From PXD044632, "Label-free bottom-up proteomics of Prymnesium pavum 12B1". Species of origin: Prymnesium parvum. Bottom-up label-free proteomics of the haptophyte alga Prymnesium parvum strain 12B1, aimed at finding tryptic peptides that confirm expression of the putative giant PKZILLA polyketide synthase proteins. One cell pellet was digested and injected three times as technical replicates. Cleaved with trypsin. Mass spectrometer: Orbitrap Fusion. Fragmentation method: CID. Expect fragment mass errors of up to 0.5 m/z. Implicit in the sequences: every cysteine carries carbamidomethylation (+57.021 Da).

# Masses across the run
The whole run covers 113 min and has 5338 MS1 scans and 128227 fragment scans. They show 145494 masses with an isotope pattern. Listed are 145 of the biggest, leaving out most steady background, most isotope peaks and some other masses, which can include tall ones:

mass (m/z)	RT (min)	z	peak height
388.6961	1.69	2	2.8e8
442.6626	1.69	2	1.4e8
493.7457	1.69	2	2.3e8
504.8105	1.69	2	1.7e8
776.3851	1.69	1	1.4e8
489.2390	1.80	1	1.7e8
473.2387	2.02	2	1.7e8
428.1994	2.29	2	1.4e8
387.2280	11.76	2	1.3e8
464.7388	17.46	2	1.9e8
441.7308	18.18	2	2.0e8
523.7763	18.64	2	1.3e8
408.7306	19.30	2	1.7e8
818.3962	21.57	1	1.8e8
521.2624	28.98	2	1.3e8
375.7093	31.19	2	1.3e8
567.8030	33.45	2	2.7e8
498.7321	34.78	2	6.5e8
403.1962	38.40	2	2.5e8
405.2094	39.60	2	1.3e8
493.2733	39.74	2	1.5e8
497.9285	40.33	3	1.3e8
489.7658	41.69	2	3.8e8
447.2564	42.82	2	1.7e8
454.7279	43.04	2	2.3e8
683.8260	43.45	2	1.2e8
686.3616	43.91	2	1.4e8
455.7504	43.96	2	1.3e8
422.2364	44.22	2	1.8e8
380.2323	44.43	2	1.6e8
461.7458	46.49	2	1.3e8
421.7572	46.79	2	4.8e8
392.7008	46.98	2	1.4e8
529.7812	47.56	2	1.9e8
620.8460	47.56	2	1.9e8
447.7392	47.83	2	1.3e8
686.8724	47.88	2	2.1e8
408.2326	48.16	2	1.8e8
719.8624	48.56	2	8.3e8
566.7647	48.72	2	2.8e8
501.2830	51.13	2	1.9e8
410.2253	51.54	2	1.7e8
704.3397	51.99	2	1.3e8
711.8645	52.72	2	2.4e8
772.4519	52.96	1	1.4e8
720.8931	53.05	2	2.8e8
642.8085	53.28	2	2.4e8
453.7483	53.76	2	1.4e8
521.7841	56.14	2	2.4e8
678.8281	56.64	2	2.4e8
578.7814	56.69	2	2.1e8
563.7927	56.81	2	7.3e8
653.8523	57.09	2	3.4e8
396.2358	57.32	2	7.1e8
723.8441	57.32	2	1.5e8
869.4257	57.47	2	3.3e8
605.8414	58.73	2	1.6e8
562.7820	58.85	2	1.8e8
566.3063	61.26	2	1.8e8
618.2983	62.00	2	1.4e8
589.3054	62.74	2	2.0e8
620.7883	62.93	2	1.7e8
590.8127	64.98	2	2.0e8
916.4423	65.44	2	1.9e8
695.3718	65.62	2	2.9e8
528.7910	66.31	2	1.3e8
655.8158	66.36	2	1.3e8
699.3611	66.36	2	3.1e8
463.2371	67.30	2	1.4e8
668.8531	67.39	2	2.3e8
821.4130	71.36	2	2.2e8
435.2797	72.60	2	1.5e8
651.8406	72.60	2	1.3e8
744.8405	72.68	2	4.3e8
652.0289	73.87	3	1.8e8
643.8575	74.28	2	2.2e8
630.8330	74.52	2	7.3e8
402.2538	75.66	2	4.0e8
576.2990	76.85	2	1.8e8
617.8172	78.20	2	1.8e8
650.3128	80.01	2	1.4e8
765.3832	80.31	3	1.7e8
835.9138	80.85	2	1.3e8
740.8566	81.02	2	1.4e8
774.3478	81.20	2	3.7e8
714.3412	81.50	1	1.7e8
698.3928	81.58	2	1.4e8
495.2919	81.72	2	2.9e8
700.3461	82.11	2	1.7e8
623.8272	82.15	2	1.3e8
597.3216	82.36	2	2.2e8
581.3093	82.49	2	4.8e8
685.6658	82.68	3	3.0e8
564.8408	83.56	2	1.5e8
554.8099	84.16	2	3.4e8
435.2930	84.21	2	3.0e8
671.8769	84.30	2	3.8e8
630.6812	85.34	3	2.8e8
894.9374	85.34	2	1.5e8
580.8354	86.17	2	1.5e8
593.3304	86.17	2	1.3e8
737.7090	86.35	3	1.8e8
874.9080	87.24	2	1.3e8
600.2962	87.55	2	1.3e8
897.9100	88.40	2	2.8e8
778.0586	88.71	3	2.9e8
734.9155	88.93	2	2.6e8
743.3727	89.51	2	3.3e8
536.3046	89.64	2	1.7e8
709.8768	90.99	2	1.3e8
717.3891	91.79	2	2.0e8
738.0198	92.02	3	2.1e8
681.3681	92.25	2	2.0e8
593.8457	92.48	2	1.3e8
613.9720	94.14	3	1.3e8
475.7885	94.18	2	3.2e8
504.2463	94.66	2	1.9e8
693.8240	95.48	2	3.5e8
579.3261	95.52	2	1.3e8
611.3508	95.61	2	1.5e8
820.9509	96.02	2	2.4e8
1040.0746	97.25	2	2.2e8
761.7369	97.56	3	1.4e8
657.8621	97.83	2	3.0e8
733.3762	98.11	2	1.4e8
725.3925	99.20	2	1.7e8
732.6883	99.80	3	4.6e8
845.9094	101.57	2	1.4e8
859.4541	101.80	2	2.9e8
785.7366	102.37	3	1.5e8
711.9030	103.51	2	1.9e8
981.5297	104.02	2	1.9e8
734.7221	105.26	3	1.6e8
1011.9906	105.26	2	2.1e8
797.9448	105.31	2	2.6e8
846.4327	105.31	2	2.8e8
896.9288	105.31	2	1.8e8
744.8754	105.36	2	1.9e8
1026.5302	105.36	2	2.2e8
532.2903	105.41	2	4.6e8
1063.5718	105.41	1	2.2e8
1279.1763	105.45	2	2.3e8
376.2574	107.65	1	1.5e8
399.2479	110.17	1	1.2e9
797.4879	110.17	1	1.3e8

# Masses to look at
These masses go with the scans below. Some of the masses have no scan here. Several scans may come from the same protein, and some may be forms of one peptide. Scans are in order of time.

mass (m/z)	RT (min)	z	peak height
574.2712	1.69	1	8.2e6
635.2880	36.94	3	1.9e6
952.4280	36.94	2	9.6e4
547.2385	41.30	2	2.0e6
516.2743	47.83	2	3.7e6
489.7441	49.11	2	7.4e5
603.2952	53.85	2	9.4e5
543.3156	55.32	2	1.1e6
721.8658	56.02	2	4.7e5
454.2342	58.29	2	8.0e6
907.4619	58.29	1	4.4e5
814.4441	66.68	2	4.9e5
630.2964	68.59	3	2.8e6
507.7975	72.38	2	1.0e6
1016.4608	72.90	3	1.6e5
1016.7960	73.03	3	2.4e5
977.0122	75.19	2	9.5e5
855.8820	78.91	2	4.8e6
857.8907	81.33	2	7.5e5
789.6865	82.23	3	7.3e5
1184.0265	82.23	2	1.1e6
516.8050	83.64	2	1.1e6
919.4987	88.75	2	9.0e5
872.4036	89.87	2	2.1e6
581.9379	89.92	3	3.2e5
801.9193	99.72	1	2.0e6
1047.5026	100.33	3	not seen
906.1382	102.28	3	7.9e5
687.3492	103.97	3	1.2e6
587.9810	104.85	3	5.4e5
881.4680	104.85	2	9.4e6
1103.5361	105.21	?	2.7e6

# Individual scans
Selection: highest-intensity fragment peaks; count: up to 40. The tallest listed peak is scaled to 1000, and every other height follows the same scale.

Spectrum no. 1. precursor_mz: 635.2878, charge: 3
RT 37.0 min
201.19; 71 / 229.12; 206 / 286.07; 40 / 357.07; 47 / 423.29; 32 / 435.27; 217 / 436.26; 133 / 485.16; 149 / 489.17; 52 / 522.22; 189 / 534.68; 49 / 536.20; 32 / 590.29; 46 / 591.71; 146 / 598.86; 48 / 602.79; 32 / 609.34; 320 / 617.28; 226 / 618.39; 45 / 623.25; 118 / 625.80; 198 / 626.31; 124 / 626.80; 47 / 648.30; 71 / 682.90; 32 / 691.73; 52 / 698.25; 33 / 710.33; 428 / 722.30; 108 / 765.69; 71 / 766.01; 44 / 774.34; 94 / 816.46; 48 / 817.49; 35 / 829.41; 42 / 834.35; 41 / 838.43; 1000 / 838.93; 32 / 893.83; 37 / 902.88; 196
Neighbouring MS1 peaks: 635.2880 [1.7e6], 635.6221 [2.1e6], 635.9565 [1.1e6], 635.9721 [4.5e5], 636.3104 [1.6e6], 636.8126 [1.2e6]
Top hit: VEGAQPGHDYQLSGSACK 90%
Annotated peaks: 201.19 [a2] | 229.12 [b2] | 286.07 [b3] | 357.07 [b4] | 485.16 [b5] | 522.22 [y5] | 591.71 [b11++] | 609.34 [y6] | 648.30 [b12++] | 682.90 [b13-H2O++] | 691.73 [b13++] | 710.33 [y13++] | 722.30 [y7] | 774.34 [y14++] | 829.41 [y16-H2O++] | 838.43 [y16++] | 893.83 [y17-H2O++] | 902.88 [y17++]

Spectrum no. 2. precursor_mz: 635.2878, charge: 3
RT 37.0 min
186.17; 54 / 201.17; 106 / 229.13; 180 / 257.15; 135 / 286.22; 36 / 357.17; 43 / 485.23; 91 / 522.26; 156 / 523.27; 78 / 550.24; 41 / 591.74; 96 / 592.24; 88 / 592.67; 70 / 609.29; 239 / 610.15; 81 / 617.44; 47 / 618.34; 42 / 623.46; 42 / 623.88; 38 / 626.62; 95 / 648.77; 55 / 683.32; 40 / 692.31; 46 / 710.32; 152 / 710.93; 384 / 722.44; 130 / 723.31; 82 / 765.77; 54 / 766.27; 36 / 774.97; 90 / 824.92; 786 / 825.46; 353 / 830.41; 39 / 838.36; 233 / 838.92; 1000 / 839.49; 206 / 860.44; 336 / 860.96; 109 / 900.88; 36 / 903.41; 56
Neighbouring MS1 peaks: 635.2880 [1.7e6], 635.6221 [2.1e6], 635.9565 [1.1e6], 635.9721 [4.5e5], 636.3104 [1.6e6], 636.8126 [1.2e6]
Same precursor as scan 1 and at about the same time. The peaks in common include scan 1's b4, b5, b11++, y5, y6, y7, y13++ and y16++.
Top hit: VEGAQPGHDYQLSGSACK 90%
Annotated peaks: 201.17 [a2] | 229.13 [b2] | 286.22 [b3] | 357.17 [b4] | 485.23 [b5] | 522.26 [y5] | 591.74 [b11++] | 609.29 [y6] | 610.15 [y6 M+1] | 692.31 [b13++] | 710.32 [y13++] | 722.44 [y7] | 838.36 [y16++]

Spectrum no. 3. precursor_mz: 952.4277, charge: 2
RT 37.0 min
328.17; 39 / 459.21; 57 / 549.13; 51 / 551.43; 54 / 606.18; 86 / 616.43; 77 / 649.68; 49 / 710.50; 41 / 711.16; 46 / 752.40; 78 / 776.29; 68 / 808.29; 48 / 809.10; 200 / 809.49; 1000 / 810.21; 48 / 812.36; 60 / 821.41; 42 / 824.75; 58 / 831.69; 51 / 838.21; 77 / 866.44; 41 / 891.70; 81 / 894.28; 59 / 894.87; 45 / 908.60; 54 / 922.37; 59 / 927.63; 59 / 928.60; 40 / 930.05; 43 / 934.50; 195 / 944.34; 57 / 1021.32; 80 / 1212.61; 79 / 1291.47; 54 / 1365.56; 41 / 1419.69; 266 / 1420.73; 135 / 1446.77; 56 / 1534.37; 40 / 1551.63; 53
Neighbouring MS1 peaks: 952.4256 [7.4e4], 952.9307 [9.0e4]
Top hit: VEGAQPGHDYQLSGSACK 90%
Annotated peaks: 710.50 [y13++] | 776.29 [b8] | 809.49 [y15++] | 891.70 [b9] | 1365.56 [b13-NH3] | 1419.69 [y13] | 1420.73 [y13 M+1]

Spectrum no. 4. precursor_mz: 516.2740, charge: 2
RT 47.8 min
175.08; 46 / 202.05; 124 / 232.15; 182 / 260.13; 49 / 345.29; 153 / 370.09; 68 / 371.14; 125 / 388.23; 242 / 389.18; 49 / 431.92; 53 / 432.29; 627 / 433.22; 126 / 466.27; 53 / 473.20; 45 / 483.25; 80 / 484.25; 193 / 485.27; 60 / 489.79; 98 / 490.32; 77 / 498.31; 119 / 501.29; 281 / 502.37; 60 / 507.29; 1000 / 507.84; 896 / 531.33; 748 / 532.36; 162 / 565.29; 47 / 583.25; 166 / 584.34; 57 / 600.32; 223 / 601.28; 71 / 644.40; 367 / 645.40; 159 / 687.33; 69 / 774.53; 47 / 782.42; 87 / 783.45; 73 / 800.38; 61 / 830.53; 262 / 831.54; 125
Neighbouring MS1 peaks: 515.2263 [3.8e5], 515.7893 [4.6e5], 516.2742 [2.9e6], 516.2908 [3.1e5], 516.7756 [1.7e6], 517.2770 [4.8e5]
Top hit: SNGEIVSIGR 99%
Annotated peaks: 175.08 [y1] | 202.05 [b2] | 232.15 [y2] | 345.29 [y3] | 370.09 [b4-H2O] | 371.14 [b4-NH3] | 388.23 [b4] | 389.18 [b4 M+1] | 432.29 [y4] | 433.22 [y4 M+1] | 483.25 [b5-H2O] | 484.25 [b5-NH3] | 485.27 [b5-NH3 M+1] | 501.29 [b5] | 502.37 [b5 M+1] | 507.29 [prec-H2O++] | 531.33 [y5] | 532.36 [y5 M+1] | 583.25 [b6-NH3] | 584.34 [b6-NH3 M+1] | 600.32 [b6] | 601.28 [b6 M+1] | 644.40 [y6] | 645.40 [y6 M+1] | 687.33 [b7] | 782.42 [b8-H2O] | 800.38 [b8] | 830.53 [y8] | 831.54 [y8 M+1]

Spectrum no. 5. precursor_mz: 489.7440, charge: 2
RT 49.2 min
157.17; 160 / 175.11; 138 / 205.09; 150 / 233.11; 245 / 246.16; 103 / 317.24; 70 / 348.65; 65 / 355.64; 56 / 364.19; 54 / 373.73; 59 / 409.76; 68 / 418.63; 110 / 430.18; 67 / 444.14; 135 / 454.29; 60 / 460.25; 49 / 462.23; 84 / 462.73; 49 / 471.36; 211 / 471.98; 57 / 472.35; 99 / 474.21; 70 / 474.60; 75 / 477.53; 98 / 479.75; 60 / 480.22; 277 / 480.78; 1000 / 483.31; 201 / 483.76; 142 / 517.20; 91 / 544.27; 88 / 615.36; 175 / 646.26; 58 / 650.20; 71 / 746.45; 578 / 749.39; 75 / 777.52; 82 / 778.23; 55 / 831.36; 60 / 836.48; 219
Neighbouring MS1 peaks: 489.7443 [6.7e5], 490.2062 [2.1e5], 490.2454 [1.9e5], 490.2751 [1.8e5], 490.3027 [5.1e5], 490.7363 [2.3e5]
Top hit: TMMANALAR 99%
Annotated peaks: 157.17 [y1-H2O] | 175.11 [y1] | 205.09 [a2] | 233.11 [b2] | 246.16 [y2] | 364.19 [b3] | 373.73 [y7++] | 430.18 [y4] | 480.78 [prec-H2O++] | 544.27 [y5] | 615.36 [y6] | 746.45 [y7]

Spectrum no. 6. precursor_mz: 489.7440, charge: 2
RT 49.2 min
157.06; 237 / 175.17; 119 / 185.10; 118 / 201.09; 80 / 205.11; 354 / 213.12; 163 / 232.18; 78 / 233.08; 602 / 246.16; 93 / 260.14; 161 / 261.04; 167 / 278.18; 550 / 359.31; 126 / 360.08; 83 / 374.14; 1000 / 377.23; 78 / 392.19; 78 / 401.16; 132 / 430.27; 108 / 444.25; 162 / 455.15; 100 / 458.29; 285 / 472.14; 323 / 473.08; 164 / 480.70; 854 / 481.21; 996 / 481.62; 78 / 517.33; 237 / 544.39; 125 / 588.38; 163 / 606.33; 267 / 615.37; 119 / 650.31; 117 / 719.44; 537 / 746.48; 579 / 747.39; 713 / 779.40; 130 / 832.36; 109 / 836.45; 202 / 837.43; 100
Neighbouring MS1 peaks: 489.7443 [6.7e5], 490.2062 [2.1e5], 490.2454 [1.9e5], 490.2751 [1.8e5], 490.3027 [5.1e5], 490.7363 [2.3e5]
Same precursor as scan 5 and at about the same time. Shared peaks include that scan's b2, y1, y2, y4, y5, y6, y7 and y7++.
Top hit: TMMANALAR 99%
Annotated peaks: 157.06 [y1-H2O] | 175.17 [y1] | 205.11 [a2] | 233.08 [b2] | 246.16 [y2] | 359.31 [y3] | 374.14 [y7++] | 430.27 [y4] | 481.21 [prec-H2O++] | 544.39 [y5] | 615.37 [y6] | 746.48 [y7]

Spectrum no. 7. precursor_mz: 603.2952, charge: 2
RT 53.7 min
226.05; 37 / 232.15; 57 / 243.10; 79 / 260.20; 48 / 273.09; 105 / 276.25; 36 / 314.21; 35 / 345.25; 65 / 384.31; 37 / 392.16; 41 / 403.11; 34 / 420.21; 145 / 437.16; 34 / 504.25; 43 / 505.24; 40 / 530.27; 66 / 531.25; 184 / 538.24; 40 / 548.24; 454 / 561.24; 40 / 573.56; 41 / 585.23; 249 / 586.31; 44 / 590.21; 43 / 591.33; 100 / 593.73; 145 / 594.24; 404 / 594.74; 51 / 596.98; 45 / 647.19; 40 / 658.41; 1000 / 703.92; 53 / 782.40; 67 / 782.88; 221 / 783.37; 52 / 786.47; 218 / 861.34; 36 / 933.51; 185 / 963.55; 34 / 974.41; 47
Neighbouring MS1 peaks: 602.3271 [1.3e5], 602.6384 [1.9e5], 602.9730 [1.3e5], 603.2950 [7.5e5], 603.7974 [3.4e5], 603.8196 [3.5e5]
Top hit: SGQFQPTDLGR 99%
Annotated peaks: 232.15 [y2] | 273.09 [b3] | 345.25 [y3] | 392.16 [a4] | 403.11 [b4-NH3] | 420.21 [b4] | 530.27 [b5-H2O] | 531.25 [b5-NH3 or y9++] | 548.24 [b5] | 561.24 [y5] | 594.24 [prec-H2O++] | 658.41 [y6] | 786.47 [y7] | 861.34 [b8] | 933.51 [y8] | 974.41 [b9]

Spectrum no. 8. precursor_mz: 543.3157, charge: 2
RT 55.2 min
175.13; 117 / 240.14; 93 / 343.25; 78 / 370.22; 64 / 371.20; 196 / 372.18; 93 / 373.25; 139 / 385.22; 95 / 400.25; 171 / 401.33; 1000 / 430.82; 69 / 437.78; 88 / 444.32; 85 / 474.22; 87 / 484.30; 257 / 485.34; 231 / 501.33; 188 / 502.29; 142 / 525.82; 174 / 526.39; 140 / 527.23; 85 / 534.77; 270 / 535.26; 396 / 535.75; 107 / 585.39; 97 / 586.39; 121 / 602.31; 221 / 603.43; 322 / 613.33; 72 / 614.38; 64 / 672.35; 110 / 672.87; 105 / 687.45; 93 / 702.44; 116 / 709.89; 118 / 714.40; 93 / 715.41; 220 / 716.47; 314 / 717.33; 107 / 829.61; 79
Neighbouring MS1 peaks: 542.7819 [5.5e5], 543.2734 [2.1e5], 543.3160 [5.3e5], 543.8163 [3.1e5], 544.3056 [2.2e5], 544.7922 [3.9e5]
Top hit: GSLIITTPQR 99%
Annotated peaks: 175.13 [y1] | 240.14 [b3-H2O] | 343.25 [a4] | 371.20 [b4] | 400.25 [y3] | 484.30 [b5] | 501.33 [y4] | 535.26 [prec-NH3++] | 585.39 [b6] | 602.31 [y5] | 715.41 [y6]

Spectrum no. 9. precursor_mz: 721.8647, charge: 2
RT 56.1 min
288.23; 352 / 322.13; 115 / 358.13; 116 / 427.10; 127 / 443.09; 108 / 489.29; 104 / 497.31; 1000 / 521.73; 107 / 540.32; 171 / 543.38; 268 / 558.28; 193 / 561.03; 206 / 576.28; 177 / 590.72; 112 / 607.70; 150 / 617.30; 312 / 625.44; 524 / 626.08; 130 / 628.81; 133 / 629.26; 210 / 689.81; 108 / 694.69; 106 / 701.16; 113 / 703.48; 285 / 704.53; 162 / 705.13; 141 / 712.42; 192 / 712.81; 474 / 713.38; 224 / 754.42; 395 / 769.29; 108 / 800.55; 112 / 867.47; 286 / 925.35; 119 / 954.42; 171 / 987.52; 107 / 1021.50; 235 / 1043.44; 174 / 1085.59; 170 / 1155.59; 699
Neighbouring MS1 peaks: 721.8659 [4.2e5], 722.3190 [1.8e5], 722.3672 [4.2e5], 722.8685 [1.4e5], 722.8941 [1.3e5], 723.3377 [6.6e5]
Top hit: DIEMSLEKPQPR 99%
Annotated peaks: 358.13 [b3] | 489.29 [b4] | 497.31 [y4] | 543.38 [y9++] | 558.28 [b5-H2O] | 576.28 [b5] | 625.44 [y5] | 712.81 [prec-H2O++] | 754.42 [y6] | 867.47 [y7] | 954.42 [y8] | 1043.44 [b9] | 1085.59 [y9]

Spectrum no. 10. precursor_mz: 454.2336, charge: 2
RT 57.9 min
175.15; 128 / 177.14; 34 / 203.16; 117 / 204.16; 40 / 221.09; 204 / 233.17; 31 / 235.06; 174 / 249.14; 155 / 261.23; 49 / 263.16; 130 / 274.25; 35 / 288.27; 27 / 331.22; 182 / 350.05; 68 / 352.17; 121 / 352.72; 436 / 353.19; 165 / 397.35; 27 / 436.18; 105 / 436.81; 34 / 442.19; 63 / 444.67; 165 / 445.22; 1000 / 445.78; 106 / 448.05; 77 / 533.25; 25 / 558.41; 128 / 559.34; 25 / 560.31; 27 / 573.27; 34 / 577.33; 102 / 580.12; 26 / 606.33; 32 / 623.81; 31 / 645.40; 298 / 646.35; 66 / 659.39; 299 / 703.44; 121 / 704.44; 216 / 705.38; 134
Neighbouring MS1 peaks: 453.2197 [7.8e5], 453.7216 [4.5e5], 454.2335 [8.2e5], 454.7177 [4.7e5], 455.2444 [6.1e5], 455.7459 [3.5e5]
Top hit: DFSNIGVR 99%
Annotated peaks: 175.15 [y1] | 235.06 [a2] | 263.16 [b2] | 274.25 [y2] | 331.22 [y3] | 350.05 [b3] | 436.18 [a4] | 445.22 [prec-H2O++] | 558.41 [y5] | 560.31 [b5-NH3] | 577.33 [b5] | 606.33 [a6] | 645.40 [y6] | 646.35 [y6 M+1]

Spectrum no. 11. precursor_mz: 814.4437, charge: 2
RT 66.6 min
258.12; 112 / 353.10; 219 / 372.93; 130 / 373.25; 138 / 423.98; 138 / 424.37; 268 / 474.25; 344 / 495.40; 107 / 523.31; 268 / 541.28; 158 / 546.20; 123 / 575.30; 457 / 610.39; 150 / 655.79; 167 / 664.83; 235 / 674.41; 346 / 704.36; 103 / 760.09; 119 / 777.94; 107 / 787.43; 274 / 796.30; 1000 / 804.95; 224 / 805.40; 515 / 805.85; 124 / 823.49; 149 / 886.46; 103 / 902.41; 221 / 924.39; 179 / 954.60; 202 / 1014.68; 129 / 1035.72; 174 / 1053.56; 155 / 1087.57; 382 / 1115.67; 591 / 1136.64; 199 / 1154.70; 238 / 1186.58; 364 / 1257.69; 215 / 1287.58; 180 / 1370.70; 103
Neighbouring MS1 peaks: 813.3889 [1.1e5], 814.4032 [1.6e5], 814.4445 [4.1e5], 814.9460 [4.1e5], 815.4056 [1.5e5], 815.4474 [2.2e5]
Top hit: EQIAATQVIVTTPEK 99%
Annotated peaks: 258.12 [b2] | 353.10 [b3-H2O] | 373.25 [y3] | 474.25 [y4] | 575.30 [y5] | 674.41 [y6] | 787.43 [y7] | 805.40 [prec-H2O++] | 823.49 [b8-H2O] | 886.46 [y8] | 954.60 [b9] | 1014.68 [y9] | 1053.56 [b10] | 1115.67 [y10] | 1136.64 [b11-H2O] | 1154.70 [b11] | 1186.58 [y11] | 1257.69 [y12] | 1370.70 [y13]

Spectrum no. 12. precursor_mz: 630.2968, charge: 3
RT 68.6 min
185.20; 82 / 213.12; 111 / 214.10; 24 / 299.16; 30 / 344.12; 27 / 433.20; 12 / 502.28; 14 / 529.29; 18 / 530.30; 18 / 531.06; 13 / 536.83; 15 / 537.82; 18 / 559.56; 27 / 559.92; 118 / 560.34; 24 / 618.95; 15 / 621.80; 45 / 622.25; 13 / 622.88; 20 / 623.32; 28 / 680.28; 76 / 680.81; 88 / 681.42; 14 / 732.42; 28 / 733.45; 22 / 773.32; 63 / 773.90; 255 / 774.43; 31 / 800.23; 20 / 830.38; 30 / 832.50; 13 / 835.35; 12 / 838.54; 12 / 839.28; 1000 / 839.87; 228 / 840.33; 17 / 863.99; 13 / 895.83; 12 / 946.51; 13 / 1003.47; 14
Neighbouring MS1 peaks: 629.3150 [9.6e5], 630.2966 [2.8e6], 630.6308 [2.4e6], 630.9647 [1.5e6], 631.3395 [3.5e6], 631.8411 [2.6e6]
Top hit: VIMWDSGNSVGDVSGHTK 90%
Annotated peaks: 185.20 [a2] | 213.12 [b2] | 344.12 [b3] | 559.92 [y16+++] | 680.28 [y14++] | 732.42 [b6] | 773.32 [y15++] | 839.28 [y16++]

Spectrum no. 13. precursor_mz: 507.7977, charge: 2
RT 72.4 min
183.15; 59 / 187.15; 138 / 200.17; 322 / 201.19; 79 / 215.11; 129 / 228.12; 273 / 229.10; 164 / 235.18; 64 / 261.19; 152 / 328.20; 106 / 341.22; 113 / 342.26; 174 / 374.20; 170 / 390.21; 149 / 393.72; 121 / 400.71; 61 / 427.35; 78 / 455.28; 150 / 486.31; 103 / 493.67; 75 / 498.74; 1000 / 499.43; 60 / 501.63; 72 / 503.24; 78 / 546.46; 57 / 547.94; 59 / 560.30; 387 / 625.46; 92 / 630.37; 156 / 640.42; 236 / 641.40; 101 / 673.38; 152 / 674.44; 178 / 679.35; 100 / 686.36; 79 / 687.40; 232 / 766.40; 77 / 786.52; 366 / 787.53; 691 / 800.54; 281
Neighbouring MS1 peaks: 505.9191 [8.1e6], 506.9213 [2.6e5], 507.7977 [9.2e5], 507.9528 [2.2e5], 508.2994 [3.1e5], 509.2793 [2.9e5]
Top hit: VELLGLSQR 99%
Annotated peaks: 229.10 [b2] | 328.20 [y6-H2O++] | 342.26 [b3] | 390.21 [y3] | 393.72 [y7++] | 427.35 [a4] | 455.28 [b4] | 486.31 [y4-NH3] | 498.74 [prec-H2O++] | 503.24 [y4] | 560.30 [y5] | 625.46 [b6] | 673.38 [y6] | 786.52 [y7]

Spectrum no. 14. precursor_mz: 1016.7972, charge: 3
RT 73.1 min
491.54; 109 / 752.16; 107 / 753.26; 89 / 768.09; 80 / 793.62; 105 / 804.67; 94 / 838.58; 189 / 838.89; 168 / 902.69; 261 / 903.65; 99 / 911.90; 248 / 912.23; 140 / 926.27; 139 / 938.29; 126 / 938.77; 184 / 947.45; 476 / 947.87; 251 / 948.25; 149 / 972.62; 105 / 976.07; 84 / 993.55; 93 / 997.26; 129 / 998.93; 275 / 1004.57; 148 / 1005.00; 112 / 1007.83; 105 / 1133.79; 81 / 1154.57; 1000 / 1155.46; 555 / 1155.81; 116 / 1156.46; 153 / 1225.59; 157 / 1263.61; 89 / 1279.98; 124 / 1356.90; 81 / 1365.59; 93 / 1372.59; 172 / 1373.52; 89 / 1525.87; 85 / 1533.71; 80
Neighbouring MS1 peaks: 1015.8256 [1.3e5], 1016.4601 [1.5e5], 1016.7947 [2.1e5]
Top hit: AQLYTQHQYEVTAAAM[Oxidation]APSGCYVATGDK isolated at M+1 90%
Annotated peaks: 793.62 [y16++] | 838.58 [b15++] | 911.90 [b16++] | 938.77 [b17-H2O++] | 947.45 [b17++] | 1154.57 [y11] | 1155.46 [y11 M+1] | 1225.59 [y12] | 1365.59 [b25++] | 1372.59 [y13] | 1373.52 [y13 M+1] | 1533.71 [b13]

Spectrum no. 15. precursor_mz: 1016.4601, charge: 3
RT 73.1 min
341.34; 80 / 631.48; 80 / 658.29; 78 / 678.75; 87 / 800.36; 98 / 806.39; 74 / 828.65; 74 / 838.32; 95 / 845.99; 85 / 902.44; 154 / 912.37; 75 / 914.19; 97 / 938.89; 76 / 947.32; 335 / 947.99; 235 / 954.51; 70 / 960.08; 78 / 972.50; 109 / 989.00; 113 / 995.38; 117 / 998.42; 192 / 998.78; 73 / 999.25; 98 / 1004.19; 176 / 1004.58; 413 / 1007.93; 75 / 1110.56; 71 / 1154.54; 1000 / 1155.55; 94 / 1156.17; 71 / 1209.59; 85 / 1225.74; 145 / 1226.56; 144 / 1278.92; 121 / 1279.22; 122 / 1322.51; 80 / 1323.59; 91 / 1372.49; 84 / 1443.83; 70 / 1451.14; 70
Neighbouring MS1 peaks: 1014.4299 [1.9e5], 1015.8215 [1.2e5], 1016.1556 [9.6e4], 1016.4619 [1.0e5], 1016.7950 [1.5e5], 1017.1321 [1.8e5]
Top hit: AQLYTQHQYEVTAAAM[Oxidation]APSGCYVATGDK 90%
Annotated peaks: 838.32 [b15++] | 947.32 [b17++] | 1154.54 [y11] | 1155.55 [y11 M+1] | 1225.74 [y12] | 1279.22 [b23++] | 1372.49 [y13] | 1443.83 [y14] | 1451.14 [b27++]

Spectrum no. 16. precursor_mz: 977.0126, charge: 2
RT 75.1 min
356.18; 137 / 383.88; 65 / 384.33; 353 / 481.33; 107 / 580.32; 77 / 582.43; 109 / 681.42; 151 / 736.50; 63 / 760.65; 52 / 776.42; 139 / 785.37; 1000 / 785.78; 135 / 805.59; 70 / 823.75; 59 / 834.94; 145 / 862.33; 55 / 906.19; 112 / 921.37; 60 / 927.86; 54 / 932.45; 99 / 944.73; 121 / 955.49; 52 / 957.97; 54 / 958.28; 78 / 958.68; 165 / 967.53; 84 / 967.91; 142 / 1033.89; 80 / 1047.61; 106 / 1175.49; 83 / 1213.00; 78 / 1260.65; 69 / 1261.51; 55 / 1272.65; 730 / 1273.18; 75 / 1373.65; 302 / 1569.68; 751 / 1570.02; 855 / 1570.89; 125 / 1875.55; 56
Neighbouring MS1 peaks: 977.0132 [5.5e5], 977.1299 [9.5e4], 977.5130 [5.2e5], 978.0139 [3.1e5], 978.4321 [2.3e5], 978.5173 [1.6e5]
Top hit: AAAAVPVTPQPSSSDLLGGSK 90%
Annotated peaks: 356.18 [a5] | 384.33 [b5] | 481.33 [b6] | 580.32 [b7] | 681.42 [b8] | 760.65 [b9-H2O] | 776.42 [y8] | 785.37 [y16++] | 834.94 [y17++] | 906.19 [y19++] | 932.45 [y10-H2O or y20-H2O++] | 967.91 [prec-H2O++] | 1047.61 [y11] | 1175.49 [y12] | 1272.65 [y13] | 1373.65 [y14] | 1570.02 [y16] | 1570.89 [y16 M+1]

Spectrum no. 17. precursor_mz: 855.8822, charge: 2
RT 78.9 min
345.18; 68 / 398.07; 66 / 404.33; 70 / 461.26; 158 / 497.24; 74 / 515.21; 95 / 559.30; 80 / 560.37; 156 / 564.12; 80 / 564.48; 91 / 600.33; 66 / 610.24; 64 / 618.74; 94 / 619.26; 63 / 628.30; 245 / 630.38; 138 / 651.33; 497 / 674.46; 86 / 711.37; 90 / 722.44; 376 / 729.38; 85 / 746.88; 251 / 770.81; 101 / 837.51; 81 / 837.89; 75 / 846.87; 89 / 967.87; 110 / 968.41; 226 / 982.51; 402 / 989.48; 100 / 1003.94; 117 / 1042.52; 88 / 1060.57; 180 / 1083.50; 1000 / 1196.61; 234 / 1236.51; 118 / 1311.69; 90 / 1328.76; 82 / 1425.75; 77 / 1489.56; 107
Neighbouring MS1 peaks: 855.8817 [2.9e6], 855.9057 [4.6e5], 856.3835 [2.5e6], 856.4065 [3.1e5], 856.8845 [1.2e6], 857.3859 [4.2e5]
Top hit: VADGGDITEMASCSLGK 99%
Annotated peaks: 404.33 [y4] | 497.24 [b6-H2O] | 515.21 [b6] | 564.48 [y5] | 600.33 [a7] | 610.24 [b7-H2O] | 628.30 [b7] | 651.33 [y6] | 711.37 [b8-H2O] | 722.44 [y7] | 729.38 [b8] | 770.81 [y15++] | 846.87 [prec-H2O++] | 982.51 [y9] | 989.48 [b10] | 1042.52 [b11-H2O] | 1060.57 [b11] | 1083.50 [y10] | 1196.61 [y11] | 1311.69 [y12] | 1425.75 [y14]

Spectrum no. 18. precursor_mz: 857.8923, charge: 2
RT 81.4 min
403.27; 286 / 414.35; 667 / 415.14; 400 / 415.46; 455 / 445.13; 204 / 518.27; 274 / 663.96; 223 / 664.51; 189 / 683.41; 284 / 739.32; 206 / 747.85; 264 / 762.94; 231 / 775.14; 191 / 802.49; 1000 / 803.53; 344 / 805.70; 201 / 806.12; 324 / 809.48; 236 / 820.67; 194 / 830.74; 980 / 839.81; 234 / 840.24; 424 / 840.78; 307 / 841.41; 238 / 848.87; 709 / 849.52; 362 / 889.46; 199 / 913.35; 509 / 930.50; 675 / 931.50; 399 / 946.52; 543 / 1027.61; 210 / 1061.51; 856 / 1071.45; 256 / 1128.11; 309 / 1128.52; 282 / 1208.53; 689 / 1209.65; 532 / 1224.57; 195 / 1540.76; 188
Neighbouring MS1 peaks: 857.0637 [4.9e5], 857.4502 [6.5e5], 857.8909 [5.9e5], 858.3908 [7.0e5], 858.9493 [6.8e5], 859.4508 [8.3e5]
Top hit: GYTGQFMQGNLDEVR 99%
Annotated peaks: 403.27 [y3] | 518.27 [y4] | 747.85 [y13++] | 802.49 [y7] | 803.53 [y7 M+1] | 848.87 [prec-H2O++] | 913.35 [b8] | 930.50 [y8] | 931.50 [y8 M+1] | 1061.51 [y9] | 1208.53 [y10] | 1209.65 [y10 M+1] | 1540.76 [b14]

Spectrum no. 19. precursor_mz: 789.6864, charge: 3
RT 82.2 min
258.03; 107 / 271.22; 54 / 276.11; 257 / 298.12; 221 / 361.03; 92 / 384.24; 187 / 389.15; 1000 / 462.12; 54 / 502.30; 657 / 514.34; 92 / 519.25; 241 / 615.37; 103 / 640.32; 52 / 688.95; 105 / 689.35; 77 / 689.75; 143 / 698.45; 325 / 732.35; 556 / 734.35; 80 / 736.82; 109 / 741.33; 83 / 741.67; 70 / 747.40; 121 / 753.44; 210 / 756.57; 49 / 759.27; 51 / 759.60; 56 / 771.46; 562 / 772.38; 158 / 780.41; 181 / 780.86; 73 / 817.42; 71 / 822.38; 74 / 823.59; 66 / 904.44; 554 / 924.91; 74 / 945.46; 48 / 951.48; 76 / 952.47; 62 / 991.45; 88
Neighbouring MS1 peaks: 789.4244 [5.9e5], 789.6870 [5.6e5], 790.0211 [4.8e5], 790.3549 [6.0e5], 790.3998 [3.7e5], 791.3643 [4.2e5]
Top hit: FEPTCVAVSPDDTCVAVGATDR 90%
Annotated peaks: 462.12 [y4] | 519.25 [y5] | 640.32 [y12++] | 688.95 [y13++] | 689.35 [y7] | 732.35 [y14++] | 734.35 [b6] | 817.42 [y16++] | 904.44 [b8] | 924.91 [b17++] | 991.45 [b9]

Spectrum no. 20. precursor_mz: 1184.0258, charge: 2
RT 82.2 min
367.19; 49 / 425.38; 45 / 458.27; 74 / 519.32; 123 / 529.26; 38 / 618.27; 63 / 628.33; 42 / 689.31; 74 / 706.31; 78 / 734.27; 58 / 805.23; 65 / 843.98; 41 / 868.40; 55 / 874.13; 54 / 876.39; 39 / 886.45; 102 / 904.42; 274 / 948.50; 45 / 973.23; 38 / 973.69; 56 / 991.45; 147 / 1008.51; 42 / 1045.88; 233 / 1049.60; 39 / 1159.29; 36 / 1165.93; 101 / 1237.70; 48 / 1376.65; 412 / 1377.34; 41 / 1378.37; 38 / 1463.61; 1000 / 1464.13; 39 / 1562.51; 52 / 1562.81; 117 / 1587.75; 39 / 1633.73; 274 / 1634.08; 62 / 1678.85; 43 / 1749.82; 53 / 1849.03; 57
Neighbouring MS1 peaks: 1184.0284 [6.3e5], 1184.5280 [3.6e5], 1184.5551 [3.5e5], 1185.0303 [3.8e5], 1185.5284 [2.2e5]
The same neutral mass as scan 19, in a different charge state and at about the same time. Shared peaks include that scan's b6, b8, b9, y5 and y7.
Top hit: FEPTCVAVSPDDTCVAVGATDR 90%
Annotated peaks: 458.27 [b4-NH3] | 519.32 [y5] | 618.27 [y6] | 689.31 [y7] | 706.31 [a6] | 734.27 [b6] | 805.23 [b7] | 876.39 [a8] | 886.45 [b8-H2O] | 904.42 [b8] | 948.50 [y9] | 991.45 [b9] | 1045.88 [y20++] | 1049.60 [y10] | 1376.65 [y13] | 1463.61 [y14] | 1562.81 [y15] | 1633.73 [y16] | 1678.85 [b15] | 1749.82 [b16]

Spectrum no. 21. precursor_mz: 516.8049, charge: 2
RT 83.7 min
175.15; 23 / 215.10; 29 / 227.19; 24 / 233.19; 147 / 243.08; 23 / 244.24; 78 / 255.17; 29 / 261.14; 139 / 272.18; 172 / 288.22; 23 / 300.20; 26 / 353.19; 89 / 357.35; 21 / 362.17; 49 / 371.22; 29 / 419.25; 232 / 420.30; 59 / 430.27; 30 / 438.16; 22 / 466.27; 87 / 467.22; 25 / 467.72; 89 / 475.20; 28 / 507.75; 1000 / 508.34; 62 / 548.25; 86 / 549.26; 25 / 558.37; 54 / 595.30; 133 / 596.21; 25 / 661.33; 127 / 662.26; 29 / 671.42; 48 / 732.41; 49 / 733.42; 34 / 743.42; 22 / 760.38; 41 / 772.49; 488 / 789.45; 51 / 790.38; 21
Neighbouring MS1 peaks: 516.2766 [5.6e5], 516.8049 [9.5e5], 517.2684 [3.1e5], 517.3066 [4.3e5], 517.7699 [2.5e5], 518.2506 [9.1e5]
Top hit: LFTINSLPK 99%
Annotated peaks: 227.19 [y2-NH3] | 233.19 [a2] | 243.08 [b2-H2O] | 244.24 [y2] | 261.14 [b2] | 357.35 [y3] | 362.17 [b3] | 475.20 [b4] | 507.75 [prec-H2O++] | 558.37 [y5] | 671.42 [y6] | 772.49 [y7] | 789.45 [b7] | 790.38 [b7 M+1]

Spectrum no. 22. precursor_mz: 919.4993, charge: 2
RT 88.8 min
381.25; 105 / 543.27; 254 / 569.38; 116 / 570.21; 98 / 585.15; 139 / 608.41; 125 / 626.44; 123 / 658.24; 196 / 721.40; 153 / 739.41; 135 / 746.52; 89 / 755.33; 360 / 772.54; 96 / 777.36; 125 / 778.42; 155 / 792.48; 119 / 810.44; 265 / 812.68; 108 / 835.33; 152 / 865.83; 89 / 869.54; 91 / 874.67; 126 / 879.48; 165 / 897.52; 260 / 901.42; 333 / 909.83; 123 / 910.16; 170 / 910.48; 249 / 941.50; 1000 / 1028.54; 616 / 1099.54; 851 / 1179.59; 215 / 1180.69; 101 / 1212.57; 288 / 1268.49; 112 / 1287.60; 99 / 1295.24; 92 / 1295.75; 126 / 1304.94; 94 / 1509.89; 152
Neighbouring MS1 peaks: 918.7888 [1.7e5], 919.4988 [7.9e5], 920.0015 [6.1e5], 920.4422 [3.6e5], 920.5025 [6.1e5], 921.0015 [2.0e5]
Top hit: AGLSPSLIASPSVDAPISR 90%
Annotated peaks: 543.27 [y5] | 608.41 [b7-H2O] | 626.44 [b7] | 658.24 [y6] | 721.40 [b8-H2O] | 739.41 [b8] | 746.52 [y15-H2O++] | 755.33 [y15++] | 792.48 [b9-H2O] | 810.44 [b9] | 869.54 [a10] | 879.48 [b10-H2O] | 897.52 [b10] | 910.48 [prec-H2O++] | 941.50 [y9] | 1028.54 [y10] | 1099.54 [y11] | 1180.69 [b13] | 1212.57 [y12] | 1295.75 [b14] | 1509.89 [y15]

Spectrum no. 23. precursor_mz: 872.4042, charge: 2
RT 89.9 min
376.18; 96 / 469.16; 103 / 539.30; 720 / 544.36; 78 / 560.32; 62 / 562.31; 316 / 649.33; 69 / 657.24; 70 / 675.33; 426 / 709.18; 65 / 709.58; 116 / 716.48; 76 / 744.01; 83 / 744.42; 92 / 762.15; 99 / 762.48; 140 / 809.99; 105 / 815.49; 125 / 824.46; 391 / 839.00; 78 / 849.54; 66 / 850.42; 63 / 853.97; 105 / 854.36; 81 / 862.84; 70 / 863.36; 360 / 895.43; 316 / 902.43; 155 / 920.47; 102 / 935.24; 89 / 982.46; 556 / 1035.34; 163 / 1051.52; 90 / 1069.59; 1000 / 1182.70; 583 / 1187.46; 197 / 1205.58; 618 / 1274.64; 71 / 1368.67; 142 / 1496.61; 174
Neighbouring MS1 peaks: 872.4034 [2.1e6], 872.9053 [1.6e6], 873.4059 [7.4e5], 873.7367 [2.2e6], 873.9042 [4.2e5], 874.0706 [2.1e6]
Top hit: DDSMLISSADGIYQTK 99%
Annotated peaks: 376.18 [y3] | 539.30 [y4] | 544.36 [b5-H2O] | 562.31 [b5] | 657.24 [b6-H2O] | 675.33 [b6] | 709.58 [y6] | 744.42 [b7-H2O] | 762.48 [b7] | 824.46 [y7] | 849.54 [b8] | 863.36 [prec-H2O++] | 895.43 [y8] | 902.43 [b9-H2O] | 920.47 [b9] | 982.46 [y9] | 1035.34 [b10] | 1051.52 [y10-H2O] | 1069.59 [y10] | 1182.70 [y11] | 1187.46 [b12-H2O] | 1205.58 [b12] | 1368.67 [b13] | 1496.61 [b14]

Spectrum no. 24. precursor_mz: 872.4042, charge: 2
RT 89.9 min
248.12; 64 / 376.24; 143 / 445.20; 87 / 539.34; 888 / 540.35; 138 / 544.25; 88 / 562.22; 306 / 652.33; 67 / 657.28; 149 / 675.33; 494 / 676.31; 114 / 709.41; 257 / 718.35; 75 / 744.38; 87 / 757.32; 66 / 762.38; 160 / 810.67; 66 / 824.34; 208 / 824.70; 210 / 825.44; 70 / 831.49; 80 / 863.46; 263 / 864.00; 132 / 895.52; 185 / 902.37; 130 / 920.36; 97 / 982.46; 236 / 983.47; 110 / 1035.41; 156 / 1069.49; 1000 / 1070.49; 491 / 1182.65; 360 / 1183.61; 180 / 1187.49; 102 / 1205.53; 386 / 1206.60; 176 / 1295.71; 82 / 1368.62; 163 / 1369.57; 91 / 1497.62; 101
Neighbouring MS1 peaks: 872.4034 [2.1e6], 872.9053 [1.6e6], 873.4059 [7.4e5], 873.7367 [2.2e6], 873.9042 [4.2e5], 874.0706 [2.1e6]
Same precursor as scan 23 and at about the same time. Shared peaks include scan 23's y3, y4, y6, y7, y8, y9, y10 and y11.
Top hit: DDSMLISSADGIYQTK 99%
Annotated peaks: 248.12 [y2] | 376.24 [y3] | 539.34 [y4] | 540.35 [y4 M+1] | 544.25 [b5-H2O] | 562.22 [b5] | 652.33 [y5] | 657.28 [b6-H2O] | 675.33 [b6] | 676.31 [b6 M+1] | 709.41 [y6] | 744.38 [b7-H2O] | 757.32 [y14++] | 762.38 [b7] | 824.34 [y7] | 831.49 [b8-H2O] | 863.46 [prec-H2O++] | 895.52 [y8] | 902.37 [b9-H2O] | 920.36 [b9] | 982.46 [y9] | 983.47 [y9 M+1] | 1035.41 [b10] | 1069.49 [y10] | 1070.49 [y10 M+1] | 1182.65 [y11] | 1183.61 [y11 M+1] | 1187.49 [b12-H2O] | 1205.53 [b12] | 1206.60 [b12 M+1] | 1295.71 [y12] | 1368.62 [b13] | 1369.57 [b13 M+1]

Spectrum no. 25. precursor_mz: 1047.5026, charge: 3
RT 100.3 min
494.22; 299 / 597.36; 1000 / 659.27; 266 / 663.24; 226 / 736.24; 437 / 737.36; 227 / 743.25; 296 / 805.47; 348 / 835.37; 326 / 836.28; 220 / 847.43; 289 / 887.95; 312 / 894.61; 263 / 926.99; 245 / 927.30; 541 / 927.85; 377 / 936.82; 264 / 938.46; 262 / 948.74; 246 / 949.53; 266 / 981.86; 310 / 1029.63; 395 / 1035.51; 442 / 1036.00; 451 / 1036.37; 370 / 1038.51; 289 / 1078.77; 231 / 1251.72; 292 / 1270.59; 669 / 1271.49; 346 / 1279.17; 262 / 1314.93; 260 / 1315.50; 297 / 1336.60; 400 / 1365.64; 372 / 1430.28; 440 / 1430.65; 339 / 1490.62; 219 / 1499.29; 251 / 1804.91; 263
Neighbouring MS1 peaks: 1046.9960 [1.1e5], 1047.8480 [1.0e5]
Top hit: unknown

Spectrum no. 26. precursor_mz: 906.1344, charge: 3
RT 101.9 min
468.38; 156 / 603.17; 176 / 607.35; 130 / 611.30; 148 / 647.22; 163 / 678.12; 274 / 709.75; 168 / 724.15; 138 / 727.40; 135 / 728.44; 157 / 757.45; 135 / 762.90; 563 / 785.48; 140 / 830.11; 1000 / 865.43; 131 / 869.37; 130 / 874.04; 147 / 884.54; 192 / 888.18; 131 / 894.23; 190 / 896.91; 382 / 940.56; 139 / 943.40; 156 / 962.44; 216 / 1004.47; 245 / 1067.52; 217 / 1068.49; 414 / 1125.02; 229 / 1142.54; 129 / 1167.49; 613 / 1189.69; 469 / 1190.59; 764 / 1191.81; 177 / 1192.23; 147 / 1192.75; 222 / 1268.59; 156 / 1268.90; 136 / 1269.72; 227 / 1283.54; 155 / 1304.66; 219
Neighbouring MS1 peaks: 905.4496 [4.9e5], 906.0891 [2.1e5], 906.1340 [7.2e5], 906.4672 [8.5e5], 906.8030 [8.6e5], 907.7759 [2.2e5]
Top hit: IDPAALQQAAGGVPVHDDVEVIAFQR 90%
Annotated peaks: 468.38 [b5] | 762.90 [y13++] | 940.56 [y18++] | 1004.47 [y19++] | 1068.49 [y20++] | 1192.75 [b13]

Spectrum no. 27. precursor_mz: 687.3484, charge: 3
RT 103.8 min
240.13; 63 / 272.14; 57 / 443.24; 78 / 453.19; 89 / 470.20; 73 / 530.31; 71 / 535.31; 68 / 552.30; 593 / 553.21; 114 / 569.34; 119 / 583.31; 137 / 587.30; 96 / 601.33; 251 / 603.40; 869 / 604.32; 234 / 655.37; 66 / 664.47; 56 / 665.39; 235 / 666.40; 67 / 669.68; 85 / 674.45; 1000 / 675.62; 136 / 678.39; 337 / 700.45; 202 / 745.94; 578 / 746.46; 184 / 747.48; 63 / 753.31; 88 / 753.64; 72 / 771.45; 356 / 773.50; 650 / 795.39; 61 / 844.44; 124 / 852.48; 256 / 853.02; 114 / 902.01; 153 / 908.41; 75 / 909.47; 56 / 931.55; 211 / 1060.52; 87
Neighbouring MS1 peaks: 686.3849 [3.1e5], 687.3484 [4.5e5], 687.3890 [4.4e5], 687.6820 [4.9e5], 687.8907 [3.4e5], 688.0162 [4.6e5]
Top hit: EQVNVLGLADDIDSYRPR 90%
Annotated peaks: 240.13 [b2-H2O] | 272.14 [y2] | 443.24 [a4] | 453.19 [b4-H2O] | 552.30 [b5-H2O] | 553.21 [b5-H2O M+1] | 655.37 [a6] | 665.39 [b6-H2O] | 678.39 [y5] | 745.94 [y13++] | 795.39 [y14++] | 852.48 [y15++] | 902.01 [y16++]

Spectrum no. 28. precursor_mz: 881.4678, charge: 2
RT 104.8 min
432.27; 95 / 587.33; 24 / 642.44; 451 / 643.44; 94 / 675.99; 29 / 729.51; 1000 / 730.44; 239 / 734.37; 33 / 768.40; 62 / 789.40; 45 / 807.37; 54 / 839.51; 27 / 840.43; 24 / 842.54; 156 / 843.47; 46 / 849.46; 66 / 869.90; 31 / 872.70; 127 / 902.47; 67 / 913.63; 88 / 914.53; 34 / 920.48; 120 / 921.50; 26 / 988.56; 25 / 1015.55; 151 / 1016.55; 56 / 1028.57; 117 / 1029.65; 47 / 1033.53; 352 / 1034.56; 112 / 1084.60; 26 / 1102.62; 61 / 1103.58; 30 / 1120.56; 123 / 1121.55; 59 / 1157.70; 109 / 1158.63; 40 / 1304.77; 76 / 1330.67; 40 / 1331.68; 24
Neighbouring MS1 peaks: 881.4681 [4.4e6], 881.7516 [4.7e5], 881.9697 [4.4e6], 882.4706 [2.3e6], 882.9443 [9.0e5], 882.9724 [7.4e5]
Top hit: LLSGSFEDAISPIGSIR 99%
Annotated peaks: 432.27 [y4] | 587.33 [b6-H2O] | 642.44 [y6] | 643.44 [y6 M+1] | 729.51 [y7] | 730.44 [y7 M+1] | 734.37 [b7] | 768.40 [y15++] | 842.54 [y8] | 843.47 [y8 M+1] | 849.46 [b8] | 872.70 [prec-H2O++] | 902.47 [b9-H2O] | 913.63 [y9] | 914.53 [y9 M+1] | 920.48 [b9] | 921.50 [b9 M+1] | 1015.55 [b10-H2O] | 1028.57 [y10] | 1029.65 [y10 M+1] | 1033.53 [b10] | 1034.56 [b10 M+1] | 1102.62 [b11-H2O] | 1120.56 [b11] | 1121.55 [b11 M+1] | 1157.70 [y11] | 1158.63 [y11 M+1] | 1304.77 [y12] | 1330.67 [b13] | 1331.68 [b13 M+1]

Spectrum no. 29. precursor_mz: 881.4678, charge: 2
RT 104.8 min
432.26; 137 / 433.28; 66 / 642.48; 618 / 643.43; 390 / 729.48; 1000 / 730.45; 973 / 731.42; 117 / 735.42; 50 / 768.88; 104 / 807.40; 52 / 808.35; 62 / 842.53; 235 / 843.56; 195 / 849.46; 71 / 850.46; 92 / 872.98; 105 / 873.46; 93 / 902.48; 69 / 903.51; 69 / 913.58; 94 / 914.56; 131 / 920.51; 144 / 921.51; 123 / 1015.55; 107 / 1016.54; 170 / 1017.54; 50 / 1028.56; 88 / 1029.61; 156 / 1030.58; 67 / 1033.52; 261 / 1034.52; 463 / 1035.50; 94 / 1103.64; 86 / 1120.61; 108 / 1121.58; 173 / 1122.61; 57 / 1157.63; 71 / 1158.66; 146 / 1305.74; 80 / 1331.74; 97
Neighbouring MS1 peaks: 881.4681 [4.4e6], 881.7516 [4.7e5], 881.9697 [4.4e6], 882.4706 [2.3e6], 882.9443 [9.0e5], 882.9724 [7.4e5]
The same precursor as scan 28 and at about the same time. The peaks in common include scan 28's y4, y6, y7, y8, y9, y10, y11 and y15++.
Top hit: LLSGSFEDAISPIGSIR 99%
Annotated peaks: 432.26 [y4] | 642.48 [y6] | 729.48 [y7] | 768.88 [y15++] | 842.53 [y8] | 849.46 [b8] | 873.46 [prec-NH3++] | 902.48 [b9-H2O] | 913.58 [y9] | 920.51 [b9] | 1015.55 [b10-H2O] | 1028.56 [y10] | 1033.52 [b10] | 1120.61 [b11] | 1157.63 [y11]

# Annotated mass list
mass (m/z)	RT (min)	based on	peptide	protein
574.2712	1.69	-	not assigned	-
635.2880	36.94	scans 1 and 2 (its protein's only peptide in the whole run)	VEGAQPGHDYQLSGSACK	Cellulase (A0AB34K952) (rests on one peptide)
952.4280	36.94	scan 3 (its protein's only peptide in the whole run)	VEGAQPGHDYQLSGSACK	Cellulase (A0AB34K952) (rests on one peptide)
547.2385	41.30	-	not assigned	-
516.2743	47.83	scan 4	SNGEIVSIGR	Intraflagellar transport protein 122 homolog (A0AB34K4D8)
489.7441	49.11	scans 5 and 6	TMMANALAR	AAA+ ATPase domain-containing protein (A0AB34IG02)
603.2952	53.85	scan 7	SGQFQPTDLGR	RNA helicase (A0AB34K638)
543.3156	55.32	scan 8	GSLIITTPQR	RNA helicase (A0AB34K638)
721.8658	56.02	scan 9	DIEMSLEKPQPR	Uncharacterized protein (A0AB34JDS3)
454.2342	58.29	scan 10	DFSNIGVR	RNA helicase (A0AB34K638)
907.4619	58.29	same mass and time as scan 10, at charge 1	DFSNIGVR	RNA helicase (A0AB34K638)
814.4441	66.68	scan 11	EQIAATQVIVTTPEK	RNA helicase (A0AB34K638)
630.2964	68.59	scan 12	VIMWDSGNSVGDVSGHTK	Intraflagellar transport protein 122 homolog (A0AB34K4D8)
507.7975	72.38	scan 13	VELLGLSQR	RNA helicase (A0AB34K638)
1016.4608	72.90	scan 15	AQLYTQHQYEVTAAAM[Oxidation]APSGCYVATGDK	Intraflagellar transport protein 122 homolog (A0AB34K4D8)
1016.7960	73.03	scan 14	AQLYTQHQYEVTAAAM[Oxidation]APSGCYVATGDK isolated at M+1	Intraflagellar transport protein 122 homolog (A0AB34K4D8)
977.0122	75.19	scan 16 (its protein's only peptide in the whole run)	AAAAVPVTPQPSSSDLLGGSK	Protein phosphatase inhibitor 2 (A0AB34JU71) (rests on one peptide)
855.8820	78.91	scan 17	VADGGDITEMASCSLGK	Intraflagellar transport protein 122 homolog (A0AB34K4D8)
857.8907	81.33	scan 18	GYTGQFMQGNLDEVR	LamG-like jellyroll fold domain-containing protein (A0AB34JEY6)
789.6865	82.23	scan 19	FEPTCVAVSPDDTCVAVGATDR	Intraflagellar transport protein 122 homolog (A0AB34K4D8)
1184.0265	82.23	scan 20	FEPTCVAVSPDDTCVAVGATDR	Intraflagellar transport protein 122 homolog (A0AB34K4D8)
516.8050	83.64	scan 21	LFTINSLPK	Uncharacterized protein (A0AB34JDS3)
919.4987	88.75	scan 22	AGLSPSLIASPSVDAPISR	LamG-like jellyroll fold domain-containing protein (A0AB34JEY6)
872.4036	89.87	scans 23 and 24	DDSMLISSADGIYQTK	Intraflagellar transport protein 122 homolog (A0AB34K4D8)
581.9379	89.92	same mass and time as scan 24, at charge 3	DDSMLISSADGIYQTK	Intraflagellar transport protein 122 homolog (A0AB34K4D8)
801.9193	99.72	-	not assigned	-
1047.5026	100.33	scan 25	not assigned	-
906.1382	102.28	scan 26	IDPAALQQAAGGVPVHDDVEVIAFQR	Uncharacterized protein (A0AB34JDS3)
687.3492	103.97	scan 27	EQVNVLGLADDIDSYRPR	RNA helicase (A0AB34K638)
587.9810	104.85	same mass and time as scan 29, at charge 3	LLSGSFEDAISPIGSIR	Intraflagellar transport protein 122 homolog (A0AB34K4D8)
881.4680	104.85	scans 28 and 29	LLSGSFEDAISPIGSIR	Intraflagellar transport protein 122 homolog (A0AB34K4D8)
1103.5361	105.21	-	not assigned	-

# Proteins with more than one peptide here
- Scans 4, 12, 14, 15, 17, 19, 20, 23, 24, 28 and 29: 7 peptides of Intraflagellar transport protein 122 homolog (AB1Y20_010272, A0AB34K4D8). These scans cover residues 57-84, 136-153, 266-282, 337-353, 387-412 and 454-475 of its 613 residues.
- Scans 7, 8, 10, 11, 13 and 27: 6 peptides of RNA helicase (AB1Y20_000349, A0AB34K638). These scans cover residues 82-99, 624-638, 1026-1036, 1073-1080, 1469-1478 and 2041-2049 of its 2193 residues.
- Scans 9, 21 and 26: 3 peptides of Uncharacterized protein (AB1Y20_003209, A0AB34JDS3). These scans cover residues 5-16, 308-316 and 699-724 of its 849 residues.
- Scans 18 and 22: 2 peptides of LamG-like jellyroll fold domain-containing protein (AB1Y20_022121, A0AB34JEY6). These scans cover residues 206-220 and 316-334 of its 409 residues.